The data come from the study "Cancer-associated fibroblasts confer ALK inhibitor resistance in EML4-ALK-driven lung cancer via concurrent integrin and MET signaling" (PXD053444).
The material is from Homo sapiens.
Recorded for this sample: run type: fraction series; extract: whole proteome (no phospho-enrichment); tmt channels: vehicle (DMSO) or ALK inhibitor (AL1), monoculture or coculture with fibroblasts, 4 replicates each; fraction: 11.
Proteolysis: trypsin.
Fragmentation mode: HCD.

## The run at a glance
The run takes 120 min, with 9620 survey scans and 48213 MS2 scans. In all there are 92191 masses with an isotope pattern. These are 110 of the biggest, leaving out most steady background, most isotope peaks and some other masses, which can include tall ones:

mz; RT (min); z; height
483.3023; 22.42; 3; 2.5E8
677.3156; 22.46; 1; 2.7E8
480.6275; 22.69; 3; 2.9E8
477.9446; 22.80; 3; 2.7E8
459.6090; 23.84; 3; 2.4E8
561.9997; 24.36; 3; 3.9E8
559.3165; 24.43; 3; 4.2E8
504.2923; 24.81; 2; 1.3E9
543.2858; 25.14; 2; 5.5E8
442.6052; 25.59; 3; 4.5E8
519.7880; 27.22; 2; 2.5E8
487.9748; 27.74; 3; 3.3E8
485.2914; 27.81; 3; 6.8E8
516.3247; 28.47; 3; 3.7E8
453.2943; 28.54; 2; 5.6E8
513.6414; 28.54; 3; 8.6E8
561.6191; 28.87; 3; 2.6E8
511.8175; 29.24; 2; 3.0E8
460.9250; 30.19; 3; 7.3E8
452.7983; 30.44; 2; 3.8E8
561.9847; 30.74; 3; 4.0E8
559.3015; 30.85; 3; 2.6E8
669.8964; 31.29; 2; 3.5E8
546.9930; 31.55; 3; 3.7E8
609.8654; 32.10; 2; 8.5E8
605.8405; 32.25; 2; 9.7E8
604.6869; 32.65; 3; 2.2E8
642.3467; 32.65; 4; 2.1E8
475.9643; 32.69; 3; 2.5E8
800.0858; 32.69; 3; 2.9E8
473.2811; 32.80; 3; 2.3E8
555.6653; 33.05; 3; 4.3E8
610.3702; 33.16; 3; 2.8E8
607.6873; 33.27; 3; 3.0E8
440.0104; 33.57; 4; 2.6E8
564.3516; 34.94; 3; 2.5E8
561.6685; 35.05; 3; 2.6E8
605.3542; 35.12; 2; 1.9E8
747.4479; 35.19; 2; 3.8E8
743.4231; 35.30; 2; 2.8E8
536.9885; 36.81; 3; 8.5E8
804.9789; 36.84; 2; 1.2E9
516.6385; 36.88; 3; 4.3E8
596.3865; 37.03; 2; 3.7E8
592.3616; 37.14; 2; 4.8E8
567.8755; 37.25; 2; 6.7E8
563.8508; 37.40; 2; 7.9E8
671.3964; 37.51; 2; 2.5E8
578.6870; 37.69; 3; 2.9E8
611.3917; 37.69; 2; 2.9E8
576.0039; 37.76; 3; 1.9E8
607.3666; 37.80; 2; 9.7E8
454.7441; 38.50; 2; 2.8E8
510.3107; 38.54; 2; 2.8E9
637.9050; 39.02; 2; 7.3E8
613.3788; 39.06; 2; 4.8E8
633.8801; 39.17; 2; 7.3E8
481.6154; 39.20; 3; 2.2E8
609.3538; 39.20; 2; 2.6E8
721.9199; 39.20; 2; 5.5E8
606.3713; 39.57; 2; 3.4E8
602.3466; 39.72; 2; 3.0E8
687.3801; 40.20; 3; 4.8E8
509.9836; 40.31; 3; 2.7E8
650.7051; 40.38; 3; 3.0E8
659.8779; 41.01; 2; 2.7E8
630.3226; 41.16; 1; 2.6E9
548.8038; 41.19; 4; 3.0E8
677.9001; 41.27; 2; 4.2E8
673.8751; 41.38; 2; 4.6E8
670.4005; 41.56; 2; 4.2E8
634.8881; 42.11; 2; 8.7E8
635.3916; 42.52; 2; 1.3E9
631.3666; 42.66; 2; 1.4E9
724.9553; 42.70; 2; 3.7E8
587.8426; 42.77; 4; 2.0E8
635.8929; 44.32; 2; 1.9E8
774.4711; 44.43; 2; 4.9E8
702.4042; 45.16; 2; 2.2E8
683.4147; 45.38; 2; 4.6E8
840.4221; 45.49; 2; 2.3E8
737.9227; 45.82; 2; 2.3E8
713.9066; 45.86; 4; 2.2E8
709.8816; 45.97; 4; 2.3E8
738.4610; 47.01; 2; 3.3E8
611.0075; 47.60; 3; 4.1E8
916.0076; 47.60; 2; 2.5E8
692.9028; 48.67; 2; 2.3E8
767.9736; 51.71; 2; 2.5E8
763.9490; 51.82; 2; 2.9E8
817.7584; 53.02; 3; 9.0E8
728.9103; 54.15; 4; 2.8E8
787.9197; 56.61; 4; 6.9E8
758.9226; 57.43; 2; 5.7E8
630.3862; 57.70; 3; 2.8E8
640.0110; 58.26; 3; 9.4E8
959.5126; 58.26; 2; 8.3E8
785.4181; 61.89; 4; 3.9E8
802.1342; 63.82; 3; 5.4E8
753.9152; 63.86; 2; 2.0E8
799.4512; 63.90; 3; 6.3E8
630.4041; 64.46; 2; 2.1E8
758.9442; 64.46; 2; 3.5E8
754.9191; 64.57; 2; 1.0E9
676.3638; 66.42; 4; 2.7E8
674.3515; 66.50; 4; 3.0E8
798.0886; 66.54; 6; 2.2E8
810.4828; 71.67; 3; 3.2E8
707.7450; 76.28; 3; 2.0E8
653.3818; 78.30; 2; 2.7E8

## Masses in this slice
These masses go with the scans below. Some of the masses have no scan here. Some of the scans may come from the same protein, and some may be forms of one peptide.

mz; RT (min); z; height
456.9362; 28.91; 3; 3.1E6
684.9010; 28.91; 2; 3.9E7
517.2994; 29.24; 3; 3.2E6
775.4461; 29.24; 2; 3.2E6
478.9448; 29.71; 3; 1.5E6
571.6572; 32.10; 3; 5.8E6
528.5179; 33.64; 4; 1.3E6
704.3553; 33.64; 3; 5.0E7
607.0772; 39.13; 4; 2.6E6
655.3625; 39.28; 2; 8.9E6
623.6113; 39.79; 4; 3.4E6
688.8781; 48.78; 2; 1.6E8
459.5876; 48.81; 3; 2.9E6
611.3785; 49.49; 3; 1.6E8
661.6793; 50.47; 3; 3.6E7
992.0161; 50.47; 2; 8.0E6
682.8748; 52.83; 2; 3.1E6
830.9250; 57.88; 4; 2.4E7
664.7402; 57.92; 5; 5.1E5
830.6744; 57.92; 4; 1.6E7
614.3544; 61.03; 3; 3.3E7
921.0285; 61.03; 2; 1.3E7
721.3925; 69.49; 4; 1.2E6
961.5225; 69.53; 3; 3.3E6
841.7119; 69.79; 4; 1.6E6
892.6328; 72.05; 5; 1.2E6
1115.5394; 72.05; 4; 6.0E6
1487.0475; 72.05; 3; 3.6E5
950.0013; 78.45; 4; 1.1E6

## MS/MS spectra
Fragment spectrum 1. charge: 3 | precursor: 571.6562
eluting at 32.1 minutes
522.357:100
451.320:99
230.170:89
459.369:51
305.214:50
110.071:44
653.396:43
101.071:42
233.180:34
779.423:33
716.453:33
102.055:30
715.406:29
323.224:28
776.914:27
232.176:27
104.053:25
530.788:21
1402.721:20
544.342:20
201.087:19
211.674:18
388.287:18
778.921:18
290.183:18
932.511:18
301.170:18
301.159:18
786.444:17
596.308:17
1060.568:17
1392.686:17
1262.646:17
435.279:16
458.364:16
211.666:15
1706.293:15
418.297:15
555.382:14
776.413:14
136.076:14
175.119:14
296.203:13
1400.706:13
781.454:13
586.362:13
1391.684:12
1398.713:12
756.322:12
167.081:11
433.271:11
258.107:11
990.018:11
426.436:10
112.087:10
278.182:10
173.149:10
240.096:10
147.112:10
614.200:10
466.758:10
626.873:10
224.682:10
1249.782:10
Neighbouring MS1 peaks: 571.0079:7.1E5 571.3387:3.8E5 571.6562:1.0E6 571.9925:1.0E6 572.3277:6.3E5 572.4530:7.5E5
First choice: [+304.2071]-ARAEAEQMAK[+304.2071]
ID confidence: good, 90%
From: Flotillin-1 (FLOT1, O75955)
Fragment annotation: {"101.07": "imm Q", "102.06": "imm E", "104.05": "imm M", "112.09": "imm R-NH3", "305.21": "whole tag", "451.32": "y1", "466.76": "b6^2", "522.36": "y2", "530.79": "b7^2", "586.36": "b3-NH3", "596.31": "b8^2", "653.40": "y3", "715.41": "b4-NH3", "781.45": "y4", "786.44": "b5-NH3", "932.51": "b6", "1060.57": "b7", "1262.65": "b9"}

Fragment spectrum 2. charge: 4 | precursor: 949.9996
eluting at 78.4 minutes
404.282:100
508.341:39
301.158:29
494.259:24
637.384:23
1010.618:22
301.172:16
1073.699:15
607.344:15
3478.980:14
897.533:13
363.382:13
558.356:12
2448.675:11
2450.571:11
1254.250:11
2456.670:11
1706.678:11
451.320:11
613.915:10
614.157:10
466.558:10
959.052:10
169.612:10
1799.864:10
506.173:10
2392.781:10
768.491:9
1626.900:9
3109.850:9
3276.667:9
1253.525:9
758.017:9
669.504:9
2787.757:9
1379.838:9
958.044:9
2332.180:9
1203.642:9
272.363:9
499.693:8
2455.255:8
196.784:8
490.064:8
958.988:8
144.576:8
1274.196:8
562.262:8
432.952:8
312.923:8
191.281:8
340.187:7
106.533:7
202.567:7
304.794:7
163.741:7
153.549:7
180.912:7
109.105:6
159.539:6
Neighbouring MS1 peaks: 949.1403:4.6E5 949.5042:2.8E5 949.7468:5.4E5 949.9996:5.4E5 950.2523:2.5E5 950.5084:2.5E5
First choice: [+304.2071]-VPGPLEIPSGMEDAGPGADIIGVN[+0.9840]GQGPNLEGK[+304.2071] via the M+2 peak
ID confidence: good, 85%
From: Nestin (NES, P48681)
Fragment annotation: {"340.19": "internal PLE", "404.28": "b1", "451.32": "y1", "494.26": "internal PGPLE", "508.34": "y2", "558.36": "b3", "607.34": "internal PGPLEI", "637.38": "y3", "768.49": "b5", "897.53": "b6", "1010.62": "b7"}

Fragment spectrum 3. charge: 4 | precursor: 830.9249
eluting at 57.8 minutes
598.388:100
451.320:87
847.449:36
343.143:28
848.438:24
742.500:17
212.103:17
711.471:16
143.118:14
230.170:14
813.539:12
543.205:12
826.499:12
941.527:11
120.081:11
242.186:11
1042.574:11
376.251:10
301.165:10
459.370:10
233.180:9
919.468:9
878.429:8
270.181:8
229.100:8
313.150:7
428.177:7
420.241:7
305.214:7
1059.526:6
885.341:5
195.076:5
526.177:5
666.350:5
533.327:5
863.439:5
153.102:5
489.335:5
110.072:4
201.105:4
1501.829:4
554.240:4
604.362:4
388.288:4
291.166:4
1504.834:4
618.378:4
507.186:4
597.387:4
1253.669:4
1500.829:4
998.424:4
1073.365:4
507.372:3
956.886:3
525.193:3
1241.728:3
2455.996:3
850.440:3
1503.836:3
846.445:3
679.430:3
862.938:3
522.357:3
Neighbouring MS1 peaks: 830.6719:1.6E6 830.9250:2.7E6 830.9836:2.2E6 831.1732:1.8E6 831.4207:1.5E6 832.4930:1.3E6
First choice: [+304.2071]-ALENDPDC[+57.0215]RHVIPMNPNTDDLFK[+304.2071] via the M+1 peak
ID confidence: firm, 98%
From: Plastin-3 (PLS3, P13797)
Fragment annotation: {"110.07": "imm H", "120.08": "imm F", "201.11": "internal PM-CO", "212.10": "internal NP", "229.10": "internal PM", "305.21": "whole tag", "313.15": "internal PNT", "343.14": "internal PMN", "376.25": "b1", "428.18": "internal PNTD", "451.32": "y1", "489.34": "b2", "543.21": "internal PNTDD", "554.24": "internal PMNPN", "598.39": "y2", "618.38": "b3", "711.47": "y3", "826.50": "y4", "847.45": "b5", "862.94": "b12^2", "863.44": "b12^2+i", "941.53": "y5", "1042.57": "y6", "1059.53": "b7", "1253.67": "y8"}

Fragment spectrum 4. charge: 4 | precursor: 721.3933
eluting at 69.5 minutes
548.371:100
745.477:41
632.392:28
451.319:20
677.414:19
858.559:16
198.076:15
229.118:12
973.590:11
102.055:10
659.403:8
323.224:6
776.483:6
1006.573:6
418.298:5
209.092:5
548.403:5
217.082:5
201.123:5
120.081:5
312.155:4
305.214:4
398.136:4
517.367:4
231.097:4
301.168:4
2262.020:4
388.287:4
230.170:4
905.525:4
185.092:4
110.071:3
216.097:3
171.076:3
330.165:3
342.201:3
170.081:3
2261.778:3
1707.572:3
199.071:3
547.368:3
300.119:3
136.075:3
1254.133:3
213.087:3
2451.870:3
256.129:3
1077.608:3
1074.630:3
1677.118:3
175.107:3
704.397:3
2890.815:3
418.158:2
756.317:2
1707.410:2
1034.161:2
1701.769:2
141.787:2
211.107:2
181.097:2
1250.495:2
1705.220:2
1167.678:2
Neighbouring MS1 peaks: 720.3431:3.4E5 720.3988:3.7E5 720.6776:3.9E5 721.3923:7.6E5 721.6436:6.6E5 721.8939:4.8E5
First choice: [+304.2071]-IVDIIDTTGSGDVNTATEVEPK[+304.2071]
ID confidence: firm, 99%
From: Tripeptidyl-peptidase 2 (TPP2, P29144)
Fragment annotation: {"102.06": "imm E", "199.07": "internal DT-H2O", "201.12": "internal DI-CO", "213.09": "internal TE-H2O", "216.10": "internal NT", "217.08": "internal DT", "229.12": "internal DI", "231.10": "internal TE", "305.21": "whole tag", "312.16": "internal IDT-H2O", "330.17": "internal IDT", "342.20": "internal DII", "418.30": "b1", "451.32": "y1", "517.37": "b2", "548.37": "y2", "632.39": "b3", "659.40": "y3-H2O", "677.41": "y3", "745.48": "b4", "776.48": "y4", "858.56": "b5", "905.53": "y5", "973.59": "b6", "1006.57": "y6", "1074.63": "b7", "1077.61": "y7"}

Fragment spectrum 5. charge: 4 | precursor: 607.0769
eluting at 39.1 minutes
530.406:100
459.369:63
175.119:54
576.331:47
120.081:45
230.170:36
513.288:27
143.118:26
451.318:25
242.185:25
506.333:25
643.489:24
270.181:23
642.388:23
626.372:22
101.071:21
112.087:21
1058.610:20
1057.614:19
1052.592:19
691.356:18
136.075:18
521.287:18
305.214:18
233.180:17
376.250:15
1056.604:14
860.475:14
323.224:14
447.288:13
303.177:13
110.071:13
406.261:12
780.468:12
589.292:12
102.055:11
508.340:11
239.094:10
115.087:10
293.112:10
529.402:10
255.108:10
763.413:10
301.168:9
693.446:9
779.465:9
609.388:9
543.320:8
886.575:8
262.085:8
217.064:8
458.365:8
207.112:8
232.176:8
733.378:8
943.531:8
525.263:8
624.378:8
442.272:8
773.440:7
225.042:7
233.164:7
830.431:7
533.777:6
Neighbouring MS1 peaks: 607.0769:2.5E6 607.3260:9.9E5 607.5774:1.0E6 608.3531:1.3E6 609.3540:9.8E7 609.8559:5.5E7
First choice: [+304.2071]-AAEDRLASTGSGQSFLARQR
ID confidence: good, 90%
From: Protein Hook homolog 3 (HOOK3, Q86VS8)
Fragment annotation: {"101.07": "imm Q", "102.06": "imm E", "112.09": "imm R-NH3", "120.08": "imm F", "175.12": "y1", "303.18": "y2", "305.21": "whole tag", "376.25": "b1", "447.29": "b2", "513.29": "y4-NH3", "576.33": "b3", "626.37": "y5-NH3", "691.36": "b4", "733.38": "y14^2", "773.44": "y6-NH3", "830.43": "b5-NH3", "860.48": "y7-NH3"}

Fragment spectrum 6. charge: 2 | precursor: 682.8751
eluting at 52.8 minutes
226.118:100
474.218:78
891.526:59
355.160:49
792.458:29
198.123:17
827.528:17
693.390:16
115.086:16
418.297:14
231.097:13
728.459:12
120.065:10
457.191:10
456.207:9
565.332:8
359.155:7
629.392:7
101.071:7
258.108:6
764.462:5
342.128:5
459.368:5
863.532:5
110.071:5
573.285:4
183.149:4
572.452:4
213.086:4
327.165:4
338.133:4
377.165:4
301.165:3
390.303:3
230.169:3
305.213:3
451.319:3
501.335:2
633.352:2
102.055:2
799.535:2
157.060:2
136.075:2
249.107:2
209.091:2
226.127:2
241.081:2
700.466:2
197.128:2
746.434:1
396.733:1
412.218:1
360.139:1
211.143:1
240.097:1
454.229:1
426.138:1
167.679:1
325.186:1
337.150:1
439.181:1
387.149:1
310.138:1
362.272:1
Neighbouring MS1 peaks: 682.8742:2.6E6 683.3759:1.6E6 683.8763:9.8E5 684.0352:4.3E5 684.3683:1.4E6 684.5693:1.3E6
First choice: [+304.2071]-LM[+15.9949]QVVPQET
ID confidence: firm, 99%
From: Large neutral amino acids transporter small subunit 1 (SLC7A5, Q01650)
Fragment annotation: {"101.07": "imm Q", "102.06": "y1-H2O", "120.07": "y1", "197.13": "internal VP", "198.12": "internal PQ-CO", "226.12": "internal PQ", "231.10": "y2-H2O", "240.10": "internal QE-H2O", "249.11": "y2", "258.11": "internal QE", "305.21": "whole tag", "325.19": "internal VPQ", "337.15": "internal PQE-H2O", "355.16": "internal PQE", "359.16": "y3-H2O", "360.14": "y3-NH3", "377.17": "y3", "390.30": "a1", "418.30": "b1", "454.23": "internal VPQE", "456.21": "y4-H2O", "457.19": "y4-NH3", "474.22": "y4", "501.34": "b2-CH4SO", "565.33": "b2", "573.29": "y5", "629.39": "b3-CH4SO", "693.39": "b3", "728.46": "b4-CH4SO", "764.46": "a4", "792.46": "b4", "827.53": "b5-CH4SO", "863.53": "a5", "891.53": "b5"}

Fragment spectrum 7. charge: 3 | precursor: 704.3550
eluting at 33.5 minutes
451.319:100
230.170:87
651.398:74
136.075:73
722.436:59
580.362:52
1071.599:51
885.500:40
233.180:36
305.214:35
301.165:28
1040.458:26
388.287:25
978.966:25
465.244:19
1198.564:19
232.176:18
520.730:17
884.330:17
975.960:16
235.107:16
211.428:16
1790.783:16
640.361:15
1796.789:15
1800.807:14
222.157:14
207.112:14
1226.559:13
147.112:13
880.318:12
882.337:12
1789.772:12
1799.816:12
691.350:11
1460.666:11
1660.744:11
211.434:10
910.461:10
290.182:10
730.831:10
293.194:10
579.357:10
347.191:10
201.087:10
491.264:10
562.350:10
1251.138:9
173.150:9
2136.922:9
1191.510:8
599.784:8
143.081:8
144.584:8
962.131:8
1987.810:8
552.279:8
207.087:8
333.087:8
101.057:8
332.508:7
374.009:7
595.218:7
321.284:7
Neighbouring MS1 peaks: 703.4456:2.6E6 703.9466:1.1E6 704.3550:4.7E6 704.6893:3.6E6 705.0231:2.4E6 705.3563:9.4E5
First choice: [+304.2071]-C[+57.0215]SRC[+57.0215]GDSVYAAEK[+304.2071]
ID confidence: firm, 99%
From: Cysteine and glycine-rich protein 2 (CSRP2, Q16527)
Fragment annotation: {"136.08": "imm Y", "143.08": "internal AA", "201.09": "internal AE", "207.11": "internal YA-CO", "235.11": "internal YA", "305.21": "whole tag", "333.09": "internal C[+57.0215]GD", "451.32": "y1", "465.24": "b1", "520.73": "b6^2", "552.28": "b2", "562.35": "y2-H2O", "580.36": "y2", "651.40": "y3", "691.35": "b3-NH3", "722.44": "y4", "730.83": "b10^2", "885.50": "y5", "1040.46": "b6", "1071.60": "y7", "1198.56": "a8", "1226.56": "b8", "1460.67": "b10", "1660.74": "b12"}

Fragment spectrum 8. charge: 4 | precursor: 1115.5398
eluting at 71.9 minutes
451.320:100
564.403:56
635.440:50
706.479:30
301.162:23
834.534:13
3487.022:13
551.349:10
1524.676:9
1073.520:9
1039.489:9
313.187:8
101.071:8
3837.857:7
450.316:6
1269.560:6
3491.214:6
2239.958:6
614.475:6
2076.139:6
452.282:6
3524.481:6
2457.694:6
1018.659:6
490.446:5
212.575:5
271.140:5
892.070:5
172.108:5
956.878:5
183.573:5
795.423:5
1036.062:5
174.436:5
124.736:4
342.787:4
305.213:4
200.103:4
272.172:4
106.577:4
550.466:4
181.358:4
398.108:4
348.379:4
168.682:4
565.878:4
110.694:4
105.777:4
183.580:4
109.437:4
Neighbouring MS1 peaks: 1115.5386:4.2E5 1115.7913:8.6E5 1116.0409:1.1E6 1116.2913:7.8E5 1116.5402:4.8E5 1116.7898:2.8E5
First choice: [+304.2071]-FVDEEDGGDGQAGPDEGEVDSC[+57.0215]LRQGNMTAALQAALK[+304.2071]
ID confidence: good, 90%
From: Actin-related protein 2/3 complex subunit 5 (ARPC5, O15511)
Fragment annotation: {"101.07": "imm Q", "172.11": "internal QA-CO", "200.10": "internal QA", "271.14": "internal QAA", "305.21": "whole tag", "313.19": "internal ALQ", "451.32": "y1", "452.28": "b1", "551.35": "b2", "564.40": "y2", "635.44": "y3", "706.48": "y4", "795.42": "b4", "834.53": "y5", "1018.66": "y7", "1039.49": "b6", "1524.68": "b12"}

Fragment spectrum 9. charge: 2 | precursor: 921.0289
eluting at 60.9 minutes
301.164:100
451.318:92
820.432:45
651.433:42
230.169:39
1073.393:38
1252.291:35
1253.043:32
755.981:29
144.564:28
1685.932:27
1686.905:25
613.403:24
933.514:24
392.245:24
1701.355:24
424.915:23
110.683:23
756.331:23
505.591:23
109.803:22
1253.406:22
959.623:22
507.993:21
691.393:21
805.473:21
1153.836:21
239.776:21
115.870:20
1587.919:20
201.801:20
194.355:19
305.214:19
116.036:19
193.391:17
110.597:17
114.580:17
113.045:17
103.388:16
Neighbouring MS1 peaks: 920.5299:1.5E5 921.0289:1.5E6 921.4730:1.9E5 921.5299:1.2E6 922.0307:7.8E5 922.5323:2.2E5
First choice: [+304.2071]-SLGEEIQESLK[+304.2071]
ID confidence: firm, 99%
From: Nestin (NES, P48681)
Fragment annotation: {"305.21": "whole tag", "392.25": "b1", "451.32": "y1", "651.43": "y3", "691.39": "b4", "820.43": "b5", "933.51": "b6"}

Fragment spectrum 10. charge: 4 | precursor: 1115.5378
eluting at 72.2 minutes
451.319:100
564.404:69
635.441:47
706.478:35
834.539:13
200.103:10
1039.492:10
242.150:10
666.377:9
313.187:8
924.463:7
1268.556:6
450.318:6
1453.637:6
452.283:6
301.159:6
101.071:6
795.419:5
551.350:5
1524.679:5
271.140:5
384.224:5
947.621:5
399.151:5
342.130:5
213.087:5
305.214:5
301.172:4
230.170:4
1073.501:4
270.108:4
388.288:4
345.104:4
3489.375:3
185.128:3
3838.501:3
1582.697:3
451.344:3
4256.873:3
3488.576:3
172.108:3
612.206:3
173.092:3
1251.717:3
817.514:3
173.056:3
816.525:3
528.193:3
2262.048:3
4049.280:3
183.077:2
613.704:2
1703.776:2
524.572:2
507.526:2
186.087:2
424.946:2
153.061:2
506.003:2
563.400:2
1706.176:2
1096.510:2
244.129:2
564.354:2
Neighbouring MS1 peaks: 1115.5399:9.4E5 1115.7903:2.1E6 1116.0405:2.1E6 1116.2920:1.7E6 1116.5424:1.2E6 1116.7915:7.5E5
Same precursor as scan 8 and at about the same time. The peaks in common include that scan's b4, b6, b12, y1, y2, y3, y4 and y5.
First choice: [+304.2071]-FVDEEDGGDGQAGPDEGEVDSC[+57.0215]LRQGNMTAALQAALK[+304.2071]
ID confidence: good, 90%
From: Actin-related protein 2/3 complex subunit 5 (ARPC5, O15511)
Fragment annotation: {"101.07": "imm Q", "172.11": "internal QA-CO", "173.06": "internal DG", "173.09": "internal TA", "185.13": "internal AL", "186.09": "internal GQ", "200.10": "internal QA", "213.09": "internal PD", "242.15": "internal LQ", "244.13": "internal TAA", "270.11": "internal GPD", "271.14": "internal QAA", "305.21": "whole tag", "313.19": "internal ALQ", "342.13": "internal PDE", "345.10": "internal DGGD", "384.22": "internal AALQ", "399.15": "internal GPDE", "451.32": "y1", "452.28": "b1", "528.19": "internal PDEGE", "551.35": "b2", "564.40": "y2", "635.44": "y3", "666.38": "b3", "706.48": "y4", "795.42": "b4", "817.51": "y5-NH3", "834.54": "y5", "924.46": "b5", "947.62": "y6", "1039.49": "b6", "1096.51": "b7", "1268.56": "b9", "1453.64": "b11", "1524.68": "b12"}

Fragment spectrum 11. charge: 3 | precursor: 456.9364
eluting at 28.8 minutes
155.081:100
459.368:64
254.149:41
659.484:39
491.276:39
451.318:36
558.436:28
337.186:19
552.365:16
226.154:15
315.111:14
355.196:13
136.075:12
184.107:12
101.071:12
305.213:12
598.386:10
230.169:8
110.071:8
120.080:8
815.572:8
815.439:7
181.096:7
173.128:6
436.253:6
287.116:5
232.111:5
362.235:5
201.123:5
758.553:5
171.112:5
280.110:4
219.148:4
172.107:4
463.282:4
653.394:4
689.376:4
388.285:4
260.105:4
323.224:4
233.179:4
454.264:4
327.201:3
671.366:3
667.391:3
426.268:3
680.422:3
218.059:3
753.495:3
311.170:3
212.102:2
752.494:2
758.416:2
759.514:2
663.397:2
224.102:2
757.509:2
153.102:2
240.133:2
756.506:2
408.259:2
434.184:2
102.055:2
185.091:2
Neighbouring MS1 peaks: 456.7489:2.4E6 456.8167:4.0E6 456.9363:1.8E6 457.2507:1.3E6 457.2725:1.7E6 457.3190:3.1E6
First choice: [+304.2071]-GEPTQTK[+304.2071]
ID confidence: firm, 99%
From: LIM domain and actin-binding protein 1 (LIMA1, Q9UHB6)
Fragment annotation: {"101.07": "imm Q", "102.06": "imm E", "305.21": "whole tag", "362.24": "b1", "451.32": "y1", "463.28": "a2", "491.28": "b2", "552.37": "y2", "663.40": "y3-NH3", "671.37": "b4-H2O", "680.42": "y3", "689.38": "b4"}

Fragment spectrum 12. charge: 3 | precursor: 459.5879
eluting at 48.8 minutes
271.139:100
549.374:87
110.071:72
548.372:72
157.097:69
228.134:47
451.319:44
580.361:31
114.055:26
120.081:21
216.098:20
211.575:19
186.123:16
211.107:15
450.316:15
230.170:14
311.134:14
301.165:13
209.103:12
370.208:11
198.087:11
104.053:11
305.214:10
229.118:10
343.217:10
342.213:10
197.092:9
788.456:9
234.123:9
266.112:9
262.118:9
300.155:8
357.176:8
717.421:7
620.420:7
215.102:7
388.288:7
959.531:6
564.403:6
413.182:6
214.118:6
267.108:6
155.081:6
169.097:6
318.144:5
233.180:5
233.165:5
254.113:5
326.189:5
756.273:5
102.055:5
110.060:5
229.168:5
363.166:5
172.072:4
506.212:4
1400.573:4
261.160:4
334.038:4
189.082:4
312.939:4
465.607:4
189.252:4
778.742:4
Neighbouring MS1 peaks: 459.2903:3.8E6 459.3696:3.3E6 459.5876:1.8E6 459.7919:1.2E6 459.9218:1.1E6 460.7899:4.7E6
First choice: [+42.0106]-ATNFLAHEK[+304.2071]
ID confidence: firm, 99%
From: Elongation factor 1-delta (EEF1D, P29692)
Fragment annotation: {"102.06": "imm E", "110.07": "imm H", "114.06": "b1", "120.08": "imm F", "197.09": "b2-H2O", "215.10": "b2", "305.21": "whole tag", "311.13": "b3-H2O", "363.17": "internal TNF", "451.32": "y1", "580.36": "y2", "717.42": "y3", "788.46": "y4"}

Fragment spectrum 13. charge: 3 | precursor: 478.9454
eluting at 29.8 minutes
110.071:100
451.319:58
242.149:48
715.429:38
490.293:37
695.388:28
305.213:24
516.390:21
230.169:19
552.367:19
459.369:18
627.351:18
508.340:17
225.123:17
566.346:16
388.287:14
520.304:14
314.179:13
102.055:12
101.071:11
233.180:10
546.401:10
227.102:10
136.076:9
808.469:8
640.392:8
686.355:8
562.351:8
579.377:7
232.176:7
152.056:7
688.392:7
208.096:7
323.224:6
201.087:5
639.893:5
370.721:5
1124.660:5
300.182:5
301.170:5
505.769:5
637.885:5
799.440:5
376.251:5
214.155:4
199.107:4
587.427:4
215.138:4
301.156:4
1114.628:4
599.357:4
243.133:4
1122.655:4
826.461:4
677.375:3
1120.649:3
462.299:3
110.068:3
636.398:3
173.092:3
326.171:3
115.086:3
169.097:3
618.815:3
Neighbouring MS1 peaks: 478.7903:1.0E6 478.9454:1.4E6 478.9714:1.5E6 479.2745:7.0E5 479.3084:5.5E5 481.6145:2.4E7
First choice: [+304.2071]-ANHLEDK[+304.2071]
ID confidence: firm, 99%
From: Protein arginine N-methyltransferase 7 (PRMT7, Q9NVM4)
Fragment annotation: {"102.06": "imm E", "110.07": "imm H", "305.21": "whole tag", "314.18": "b3^2", "370.72": "b4^2", "376.25": "b1", "451.32": "y1", "462.30": "a2", "490.29": "b2", "566.35": "y2", "599.36": "a3", "627.35": "b3", "677.38": "y3-H2O", "695.39": "y3", "808.47": "y4"}

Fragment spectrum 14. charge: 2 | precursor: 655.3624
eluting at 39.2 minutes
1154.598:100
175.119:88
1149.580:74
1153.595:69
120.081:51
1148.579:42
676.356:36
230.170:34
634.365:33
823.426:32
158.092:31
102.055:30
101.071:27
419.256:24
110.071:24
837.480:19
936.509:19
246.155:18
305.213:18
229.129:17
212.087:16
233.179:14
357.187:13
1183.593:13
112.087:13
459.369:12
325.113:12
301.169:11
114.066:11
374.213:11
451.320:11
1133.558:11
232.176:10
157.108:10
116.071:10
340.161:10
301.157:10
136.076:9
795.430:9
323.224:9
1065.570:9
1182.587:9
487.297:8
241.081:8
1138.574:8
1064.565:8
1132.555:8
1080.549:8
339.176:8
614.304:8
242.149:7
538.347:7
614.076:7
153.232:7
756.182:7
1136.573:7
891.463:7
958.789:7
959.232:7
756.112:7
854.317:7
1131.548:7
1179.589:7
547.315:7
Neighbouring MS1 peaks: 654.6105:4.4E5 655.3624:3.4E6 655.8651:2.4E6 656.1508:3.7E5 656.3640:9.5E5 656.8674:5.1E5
First choice: [+304.2071]-NQEFLQAR
ID confidence: firm, 99%
From: Nestin (NES, P48681)
Fragment annotation: {"101.07": "imm Q", "102.06": "imm E", "112.09": "imm R-NH3", "120.08": "imm F", "157.11": "y1-H2O", "158.09": "y1-NH3", "175.12": "y1", "229.13": "y2-NH3", "246.16": "y2", "305.21": "whole tag", "357.19": "y3-NH3", "374.21": "y3", "419.26": "b1", "487.30": "y4", "547.32": "b2", "634.37": "y5", "676.36": "b3", "795.43": "a4", "823.43": "b4", "891.46": "y7", "936.51": "b5", "1064.57": "b6", "1065.57": "b6+i"}

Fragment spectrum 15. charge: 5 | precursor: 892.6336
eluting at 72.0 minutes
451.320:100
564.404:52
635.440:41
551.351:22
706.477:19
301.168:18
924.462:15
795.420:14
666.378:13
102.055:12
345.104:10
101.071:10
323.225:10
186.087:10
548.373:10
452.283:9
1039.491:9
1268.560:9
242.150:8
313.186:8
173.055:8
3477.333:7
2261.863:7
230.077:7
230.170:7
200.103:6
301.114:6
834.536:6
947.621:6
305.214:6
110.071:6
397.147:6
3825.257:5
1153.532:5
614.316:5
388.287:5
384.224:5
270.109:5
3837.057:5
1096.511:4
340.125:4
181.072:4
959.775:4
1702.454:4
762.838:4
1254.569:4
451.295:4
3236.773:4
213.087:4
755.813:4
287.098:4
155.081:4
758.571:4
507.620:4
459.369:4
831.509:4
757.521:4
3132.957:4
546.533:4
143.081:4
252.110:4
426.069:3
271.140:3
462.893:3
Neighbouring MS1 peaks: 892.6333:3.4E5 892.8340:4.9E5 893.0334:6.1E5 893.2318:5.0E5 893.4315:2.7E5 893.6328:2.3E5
Same neutral mass as scan 8, at another charge and at about the same time. The peaks in common include that scan's b2, b4, b6, y1, y2, y3, y4 and y5.
First choice: [+304.2071]-FVDEEDGGDGQAGPDEGEVDSC[+57.0215]LRQGNMTAALQAALK[+304.2071]
ID confidence: good, 90%
From: Actin-related protein 2/3 complex subunit 5 (ARPC5, O15511)
Fragment annotation: {"101.07": "imm Q", "102.06": "imm E", "143.08": "internal AA", "155.08": "internal GP", "173.06": "internal DG", "186.09": "internal GQ", "200.10": "internal QA", "213.09": "internal PD", "230.08": "internal DGG", "242.15": "internal LQ", "270.11": "internal GPD", "271.14": "internal QAA", "287.10": "internal GGDG", "301.11": "internal DGQ", "305.21": "whole tag", "313.19": "internal ALQ", "345.10": "internal DGGD", "384.22": "internal AALQ", "451.32": "y1", "452.28": "b1", "551.35": "b2", "564.40": "y2", "635.44": "y3", "666.38": "b3", "706.48": "y4", "795.42": "b4", "834.54": "y5", "924.46": "b5", "947.62": "y6", "1039.49": "b6", "1096.51": "b7", "1153.53": "b8", "1268.56": "b9"}

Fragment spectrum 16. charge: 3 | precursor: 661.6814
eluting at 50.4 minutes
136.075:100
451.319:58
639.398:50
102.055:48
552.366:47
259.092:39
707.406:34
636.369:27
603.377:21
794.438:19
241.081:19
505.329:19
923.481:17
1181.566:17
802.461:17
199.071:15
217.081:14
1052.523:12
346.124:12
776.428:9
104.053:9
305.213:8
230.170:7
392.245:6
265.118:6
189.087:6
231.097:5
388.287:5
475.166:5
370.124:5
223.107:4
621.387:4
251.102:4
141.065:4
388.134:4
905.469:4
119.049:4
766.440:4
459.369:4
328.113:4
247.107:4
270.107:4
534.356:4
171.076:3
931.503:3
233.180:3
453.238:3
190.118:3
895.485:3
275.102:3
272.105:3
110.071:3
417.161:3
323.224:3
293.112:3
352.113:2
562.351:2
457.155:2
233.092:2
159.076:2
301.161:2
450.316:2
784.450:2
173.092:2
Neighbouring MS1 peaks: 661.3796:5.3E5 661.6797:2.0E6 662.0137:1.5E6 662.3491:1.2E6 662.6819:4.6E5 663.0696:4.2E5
First choice: [+304.2071]-SLMASEEEYSTK[+304.2071]
ID confidence: firm, 99%
From: Isoform 2 of Tropomyosin beta chain (TPM2, P07951-2) (or a close relative)
Fragment annotation: {"102.06": "imm E", "104.05": "imm M", "136.08": "imm Y", "141.07": "internal AS-H2O", "159.08": "internal AS", "171.08": "internal ST-H2O", "189.09": "internal ST", "199.07": "internal SE-H2O", "217.08": "internal SE", "223.11": "internal YS-CO", "231.10": "internal EE-CO", "233.09": "internal YS-H2O", "241.08": "internal EE-H2O", "251.10": "internal YS", "259.09": "internal EE", "265.12": "internal EY-CO", "275.10": "internal EY-H2O", "293.11": "internal EY", "305.21": "whole tag", "328.11": "internal SEE-H2O", "346.12": "internal SEE", "370.12": "internal EEE-H2O", "388.13": "internal EEE", "392.25": "b1", "417.16": "internal ASEE", "451.32": "y1", "475.17": "internal SEEE", "505.33": "b2", "534.36": "y2-H2O", "552.37": "y2", "621.39": "y3-H2O", "636.37": "b3", "639.40": "y3", "707.41": "b4", "766.44": "a5", "776.43": "b5-H2O", "784.45": "y4-H2O", "794.44": "b5", "802.46": "y4", "895.49": "a6", "905.47": "b6-H2O", "923.48": "b6", "931.50": "y5", "1052.52": "b7", "1181.57": "b8"}

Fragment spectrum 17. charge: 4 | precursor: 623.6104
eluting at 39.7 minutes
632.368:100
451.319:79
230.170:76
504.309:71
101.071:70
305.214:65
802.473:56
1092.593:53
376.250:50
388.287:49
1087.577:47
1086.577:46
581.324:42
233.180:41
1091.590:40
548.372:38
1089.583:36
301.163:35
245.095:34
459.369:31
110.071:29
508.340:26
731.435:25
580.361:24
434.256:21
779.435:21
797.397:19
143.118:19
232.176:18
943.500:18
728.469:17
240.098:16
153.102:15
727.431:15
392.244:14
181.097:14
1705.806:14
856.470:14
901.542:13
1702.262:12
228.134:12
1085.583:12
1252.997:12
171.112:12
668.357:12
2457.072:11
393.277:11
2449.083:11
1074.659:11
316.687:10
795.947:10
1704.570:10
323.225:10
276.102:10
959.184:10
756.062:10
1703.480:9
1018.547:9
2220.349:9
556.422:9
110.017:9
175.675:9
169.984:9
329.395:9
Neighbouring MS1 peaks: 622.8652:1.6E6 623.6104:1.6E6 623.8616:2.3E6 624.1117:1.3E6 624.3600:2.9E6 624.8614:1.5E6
First choice: [+304.2071]-AQQVAVQEQEIARREK[+304.2071]
ID confidence: firm, 99%
From: Flotillin-1 (FLOT1, O75955)
Fragment annotation: {"101.07": "imm Q", "305.21": "whole tag", "376.25": "b1", "451.32": "y1", "504.31": "b2", "580.36": "y2", "632.37": "b3", "731.44": "b4", "795.95": "y10^2", "802.47": "b5", "901.54": "b6"}

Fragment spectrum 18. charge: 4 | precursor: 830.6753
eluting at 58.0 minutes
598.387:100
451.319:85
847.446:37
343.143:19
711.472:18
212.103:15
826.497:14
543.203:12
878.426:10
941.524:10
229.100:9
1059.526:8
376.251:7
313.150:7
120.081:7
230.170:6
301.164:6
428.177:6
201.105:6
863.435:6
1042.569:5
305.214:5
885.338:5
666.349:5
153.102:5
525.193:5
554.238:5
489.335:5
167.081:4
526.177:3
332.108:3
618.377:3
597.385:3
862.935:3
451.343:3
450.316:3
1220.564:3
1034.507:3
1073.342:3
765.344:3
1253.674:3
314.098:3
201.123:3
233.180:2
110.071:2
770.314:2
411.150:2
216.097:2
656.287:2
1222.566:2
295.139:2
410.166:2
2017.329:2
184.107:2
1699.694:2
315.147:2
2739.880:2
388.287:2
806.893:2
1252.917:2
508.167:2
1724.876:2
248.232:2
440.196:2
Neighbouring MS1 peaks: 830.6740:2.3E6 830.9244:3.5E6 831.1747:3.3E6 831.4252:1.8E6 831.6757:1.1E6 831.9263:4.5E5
First choice: [+304.2071]-ALENDPDC[+57.0215]RHVIPMNPNTDDLFK[+304.2071]
ID confidence: firm, 99%
From: Plastin-3 (PLS3, P13797)
Fragment annotation: {"110.07": "imm H", "120.08": "imm F", "184.11": "internal NP-CO", "201.11": "internal PM-CO", "212.10": "internal NP", "216.10": "internal NT", "229.10": "internal PM", "295.14": "internal PNT-H2O", "305.21": "whole tag", "313.15": "internal PNT", "314.10": "internal TDD-H2O", "332.11": "internal TDD", "343.14": "internal PMN", "376.25": "b1", "428.18": "internal PNTD", "440.20": "internal PMNP", "451.32": "y1", "489.34": "b2", "543.20": "internal PNTDD", "554.24": "internal PMNPN", "598.39": "y2", "618.38": "b3", "656.29": "internal PNTDDL", "711.47": "y3", "765.34": "internal PDC[+57.0215]RHV", "826.50": "y4", "847.45": "b5", "862.94": "b12^2", "863.44": "b12^2+i", "941.52": "y5", "1042.57": "y6", "1059.53": "b7", "1253.67": "y8", "1724.88": "b12"}

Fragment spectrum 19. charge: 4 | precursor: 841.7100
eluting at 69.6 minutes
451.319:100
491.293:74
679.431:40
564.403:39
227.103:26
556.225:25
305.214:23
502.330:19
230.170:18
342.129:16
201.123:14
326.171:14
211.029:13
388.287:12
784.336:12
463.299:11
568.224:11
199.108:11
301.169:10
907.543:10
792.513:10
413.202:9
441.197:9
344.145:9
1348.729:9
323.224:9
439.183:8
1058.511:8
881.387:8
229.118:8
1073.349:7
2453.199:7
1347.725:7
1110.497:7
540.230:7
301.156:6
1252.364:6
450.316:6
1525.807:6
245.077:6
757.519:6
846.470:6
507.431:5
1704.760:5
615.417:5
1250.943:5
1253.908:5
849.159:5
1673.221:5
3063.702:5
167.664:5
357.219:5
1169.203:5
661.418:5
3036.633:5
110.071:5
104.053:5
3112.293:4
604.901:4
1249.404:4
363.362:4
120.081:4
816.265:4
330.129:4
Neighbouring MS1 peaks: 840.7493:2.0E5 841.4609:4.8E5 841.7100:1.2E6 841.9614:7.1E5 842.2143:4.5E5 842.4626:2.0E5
First choice: [+304.2071]-WPPEDEISK[+304.2071]PEVPEDVDLDLK[+304.2071] via the M+1 peak
ID confidence: good, 90%
From: LIM domain and actin-binding protein 1 (LIMA1, Q9UHB6)
Fragment annotation: {"305.21": "whole tag", "326.17": "internal PEV", "330.13": "internal DVD", "342.13": "internal PED", "344.15": "internal EDV", "439.18": "internal PPED", "441.20": "internal VPED", "451.32": "y1", "463.30": "a1", "491.29": "b1", "556.23": "internal PEDVD", "564.40": "y2", "568.22": "internal PPEDE", "661.42": "y3-H2O", "679.43": "y3", "792.51": "y4", "907.54": "y5", "1058.51": "b6", "1347.73": "y9", "1348.73": "y9+i"}

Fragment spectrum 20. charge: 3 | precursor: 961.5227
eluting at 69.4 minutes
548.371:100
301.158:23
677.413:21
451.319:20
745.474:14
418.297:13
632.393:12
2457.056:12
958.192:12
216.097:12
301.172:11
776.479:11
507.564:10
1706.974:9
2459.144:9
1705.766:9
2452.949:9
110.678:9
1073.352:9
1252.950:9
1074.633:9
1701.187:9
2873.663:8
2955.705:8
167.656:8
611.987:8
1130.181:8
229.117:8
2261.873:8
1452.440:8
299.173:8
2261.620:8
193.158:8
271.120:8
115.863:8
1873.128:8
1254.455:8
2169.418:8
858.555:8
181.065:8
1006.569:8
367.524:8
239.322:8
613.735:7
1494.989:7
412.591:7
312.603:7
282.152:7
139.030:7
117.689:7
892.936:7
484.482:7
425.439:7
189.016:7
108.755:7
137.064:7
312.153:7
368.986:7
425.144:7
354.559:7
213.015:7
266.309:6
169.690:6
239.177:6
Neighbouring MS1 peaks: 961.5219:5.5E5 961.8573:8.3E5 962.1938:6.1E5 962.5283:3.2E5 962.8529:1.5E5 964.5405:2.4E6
The same neutral mass as scan 4, in a different charge state and at about the same time. The peaks in common include scan 4's b4, b5, b7, y1, y2, y3, y4 and y6.
First choice: [+304.2071]-IVDIIDTTGSGDVNTATEVEPK[+304.2071]
ID confidence: good, 90%
From: Tripeptidyl-peptidase 2 (TPP2, P29144)
Fragment annotation: {"418.30": "b1", "451.32": "y1", "548.37": "y2", "632.39": "b3", "677.41": "y3", "745.47": "b4", "776.48": "y4", "858.56": "b5", "1006.57": "y6", "1074.63": "b7"}

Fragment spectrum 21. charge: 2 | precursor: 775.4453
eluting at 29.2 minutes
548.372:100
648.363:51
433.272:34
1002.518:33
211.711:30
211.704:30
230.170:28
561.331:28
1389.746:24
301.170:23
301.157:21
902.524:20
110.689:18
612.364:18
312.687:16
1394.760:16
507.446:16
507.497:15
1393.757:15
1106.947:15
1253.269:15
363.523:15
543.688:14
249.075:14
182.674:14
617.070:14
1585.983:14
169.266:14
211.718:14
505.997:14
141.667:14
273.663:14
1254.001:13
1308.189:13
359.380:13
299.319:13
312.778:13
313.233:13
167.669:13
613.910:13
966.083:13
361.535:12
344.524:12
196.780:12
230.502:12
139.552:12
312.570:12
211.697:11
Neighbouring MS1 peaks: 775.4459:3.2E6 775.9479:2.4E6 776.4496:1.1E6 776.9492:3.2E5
First choice: [+304.2071]-QQSPQEPK[+304.2071]
ID confidence: good, 85%
From: LIM domain and actin-binding protein 1 (LIMA1, Q9UHB6)
Fragment annotation: {"433.27": "b1", "548.37": "y2", "561.33": "b2", "648.36": "b3", "902.52": "y5", "1002.52": "b6"}

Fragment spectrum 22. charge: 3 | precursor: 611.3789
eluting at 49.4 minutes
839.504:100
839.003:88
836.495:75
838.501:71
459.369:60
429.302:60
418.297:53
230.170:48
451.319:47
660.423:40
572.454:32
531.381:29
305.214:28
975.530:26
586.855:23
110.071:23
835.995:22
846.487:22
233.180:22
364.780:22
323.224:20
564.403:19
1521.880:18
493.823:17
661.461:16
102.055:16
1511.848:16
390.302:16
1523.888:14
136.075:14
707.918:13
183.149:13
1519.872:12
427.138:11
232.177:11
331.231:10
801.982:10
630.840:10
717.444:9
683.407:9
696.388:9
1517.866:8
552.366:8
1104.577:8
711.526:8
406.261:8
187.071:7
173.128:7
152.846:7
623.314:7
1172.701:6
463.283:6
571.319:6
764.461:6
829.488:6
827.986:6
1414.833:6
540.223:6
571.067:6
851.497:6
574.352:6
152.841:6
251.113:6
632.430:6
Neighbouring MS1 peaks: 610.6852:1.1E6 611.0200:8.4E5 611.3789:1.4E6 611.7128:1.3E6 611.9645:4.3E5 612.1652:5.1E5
First choice: not identified

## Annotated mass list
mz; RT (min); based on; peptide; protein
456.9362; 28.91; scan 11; [+304.2071]-GEPTQTK[+304.2071]; LIMA1
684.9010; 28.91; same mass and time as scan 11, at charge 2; [+304.2071]-GEPTQTK[+304.2071]; LIMA1
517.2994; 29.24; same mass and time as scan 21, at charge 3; [+304.2071]-QQSPQEPK[+304.2071]; LIMA1
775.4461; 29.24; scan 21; [+304.2071]-QQSPQEPK[+304.2071]; LIMA1
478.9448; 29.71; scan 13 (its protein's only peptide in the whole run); [+304.2071]-ANHLEDK[+304.2071]; PRMT7 (rests on one peptide)
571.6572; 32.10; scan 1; [+304.2071]-ARAEAEQMAK[+304.2071]; FLOT1
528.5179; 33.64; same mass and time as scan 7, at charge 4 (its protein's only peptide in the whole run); [+304.2071]-C[+57.0215]SRC[+57.0215]GDSVYAAEK[+304.2071]; CSRP2 (rests on one peptide)
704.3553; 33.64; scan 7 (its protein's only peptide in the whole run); [+304.2071]-C[+57.0215]SRC[+57.0215]GDSVYAAEK[+304.2071]; CSRP2 (rests on one peptide)
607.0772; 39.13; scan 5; [+304.2071]-AAEDRLASTGSGQSFLARQR; HOOK3
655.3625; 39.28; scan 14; [+304.2071]-NQEFLQAR; NES
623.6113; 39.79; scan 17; [+304.2071]-AQQVAVQEQEIARREK[+304.2071]; FLOT1
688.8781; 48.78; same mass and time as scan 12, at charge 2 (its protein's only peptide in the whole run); [+42.0106]-ATNFLAHEK[+304.2071]; EEF1D (rests on one peptide)
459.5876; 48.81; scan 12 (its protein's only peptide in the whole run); [+42.0106]-ATNFLAHEK[+304.2071]; EEF1D (rests on one peptide)
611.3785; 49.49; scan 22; no label; -
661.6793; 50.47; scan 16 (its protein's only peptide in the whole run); [+304.2071]-SLMASEEEYSTK[+304.2071]; TPM2 (or a close relative) (rests on one peptide)
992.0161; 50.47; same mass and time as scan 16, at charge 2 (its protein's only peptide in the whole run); [+304.2071]-SLMASEEEYSTK[+304.2071]; TPM2 (or a close relative) (rests on one peptide)
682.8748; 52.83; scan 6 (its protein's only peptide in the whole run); [+304.2071]-LM[+15.9949]QVVPQET; SLC7A5 (rests on one peptide)
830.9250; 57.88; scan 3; [+304.2071]-ALENDPDC[+57.0215]RHVIPMNPNTDDLFK[+304.2071] via the M+1 peak; PLS3
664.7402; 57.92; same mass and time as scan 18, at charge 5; [+304.2071]-ALENDPDC[+57.0215]RHVIPMNPNTDDLFK[+304.2071]; PLS3
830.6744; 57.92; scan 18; [+304.2071]-ALENDPDC[+57.0215]RHVIPMNPNTDDLFK[+304.2071]; PLS3
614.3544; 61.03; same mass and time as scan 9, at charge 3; [+304.2071]-SLGEEIQESLK[+304.2071]; NES
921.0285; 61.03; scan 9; [+304.2071]-SLGEEIQESLK[+304.2071]; NES
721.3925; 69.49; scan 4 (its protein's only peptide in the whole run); [+304.2071]-IVDIIDTTGSGDVNTATEVEPK[+304.2071]; TPP2 (rests on one peptide)
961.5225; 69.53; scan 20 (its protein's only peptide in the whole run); [+304.2071]-IVDIIDTTGSGDVNTATEVEPK[+304.2071]; TPP2 (rests on one peptide)
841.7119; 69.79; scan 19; [+304.2071]-WPPEDEISK[+304.2071]PEVPEDVDLDLK[+304.2071] via the M+1 peak; LIMA1
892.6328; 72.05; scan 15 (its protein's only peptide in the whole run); [+304.2071]-FVDEEDGGDGQAGPDEGEVDSC[+57.0215]LRQGNMTAALQAALK[+304.2071]; ARPC5 (rests on one peptide)
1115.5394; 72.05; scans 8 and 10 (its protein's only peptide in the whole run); [+304.2071]-FVDEEDGGDGQAGPDEGEVDSC[+57.0215]LRQGNMTAALQAALK[+304.2071]; ARPC5 (rests on one peptide)
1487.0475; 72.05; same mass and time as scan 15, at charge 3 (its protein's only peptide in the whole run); [+304.2071]-FVDEEDGGDGQAGPDEGEVDSC[+57.0215]LRQGNMTAALQAALK[+304.2071]; ARPC5 (rests on one peptide)
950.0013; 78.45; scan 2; [+304.2071]-VPGPLEIPSGMEDAGPGADIIGVN[+0.9840]GQGPNLEGK[+304.2071] via the M+2 peak; NES

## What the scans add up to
- Scans 1 and 17: 2 peptides of Flotillin-1 (FLOT1, O75955). These scans cover residues 262-277 and 331-340 of its 427 residues.
- Scans 2, 9 and 14: 3 peptides of Nestin (NES, P48681). These scans cover residues 374-381, 548-558 and 1513-1545 of its 1621 residues.
- Scans 11, 19 and 21: 3 peptides of LIM domain and actin-binding protein 1 (LIMA1, Q9UHB6). These scans cover residues 204-210, 556-576 and 696-703 of its 759 residues.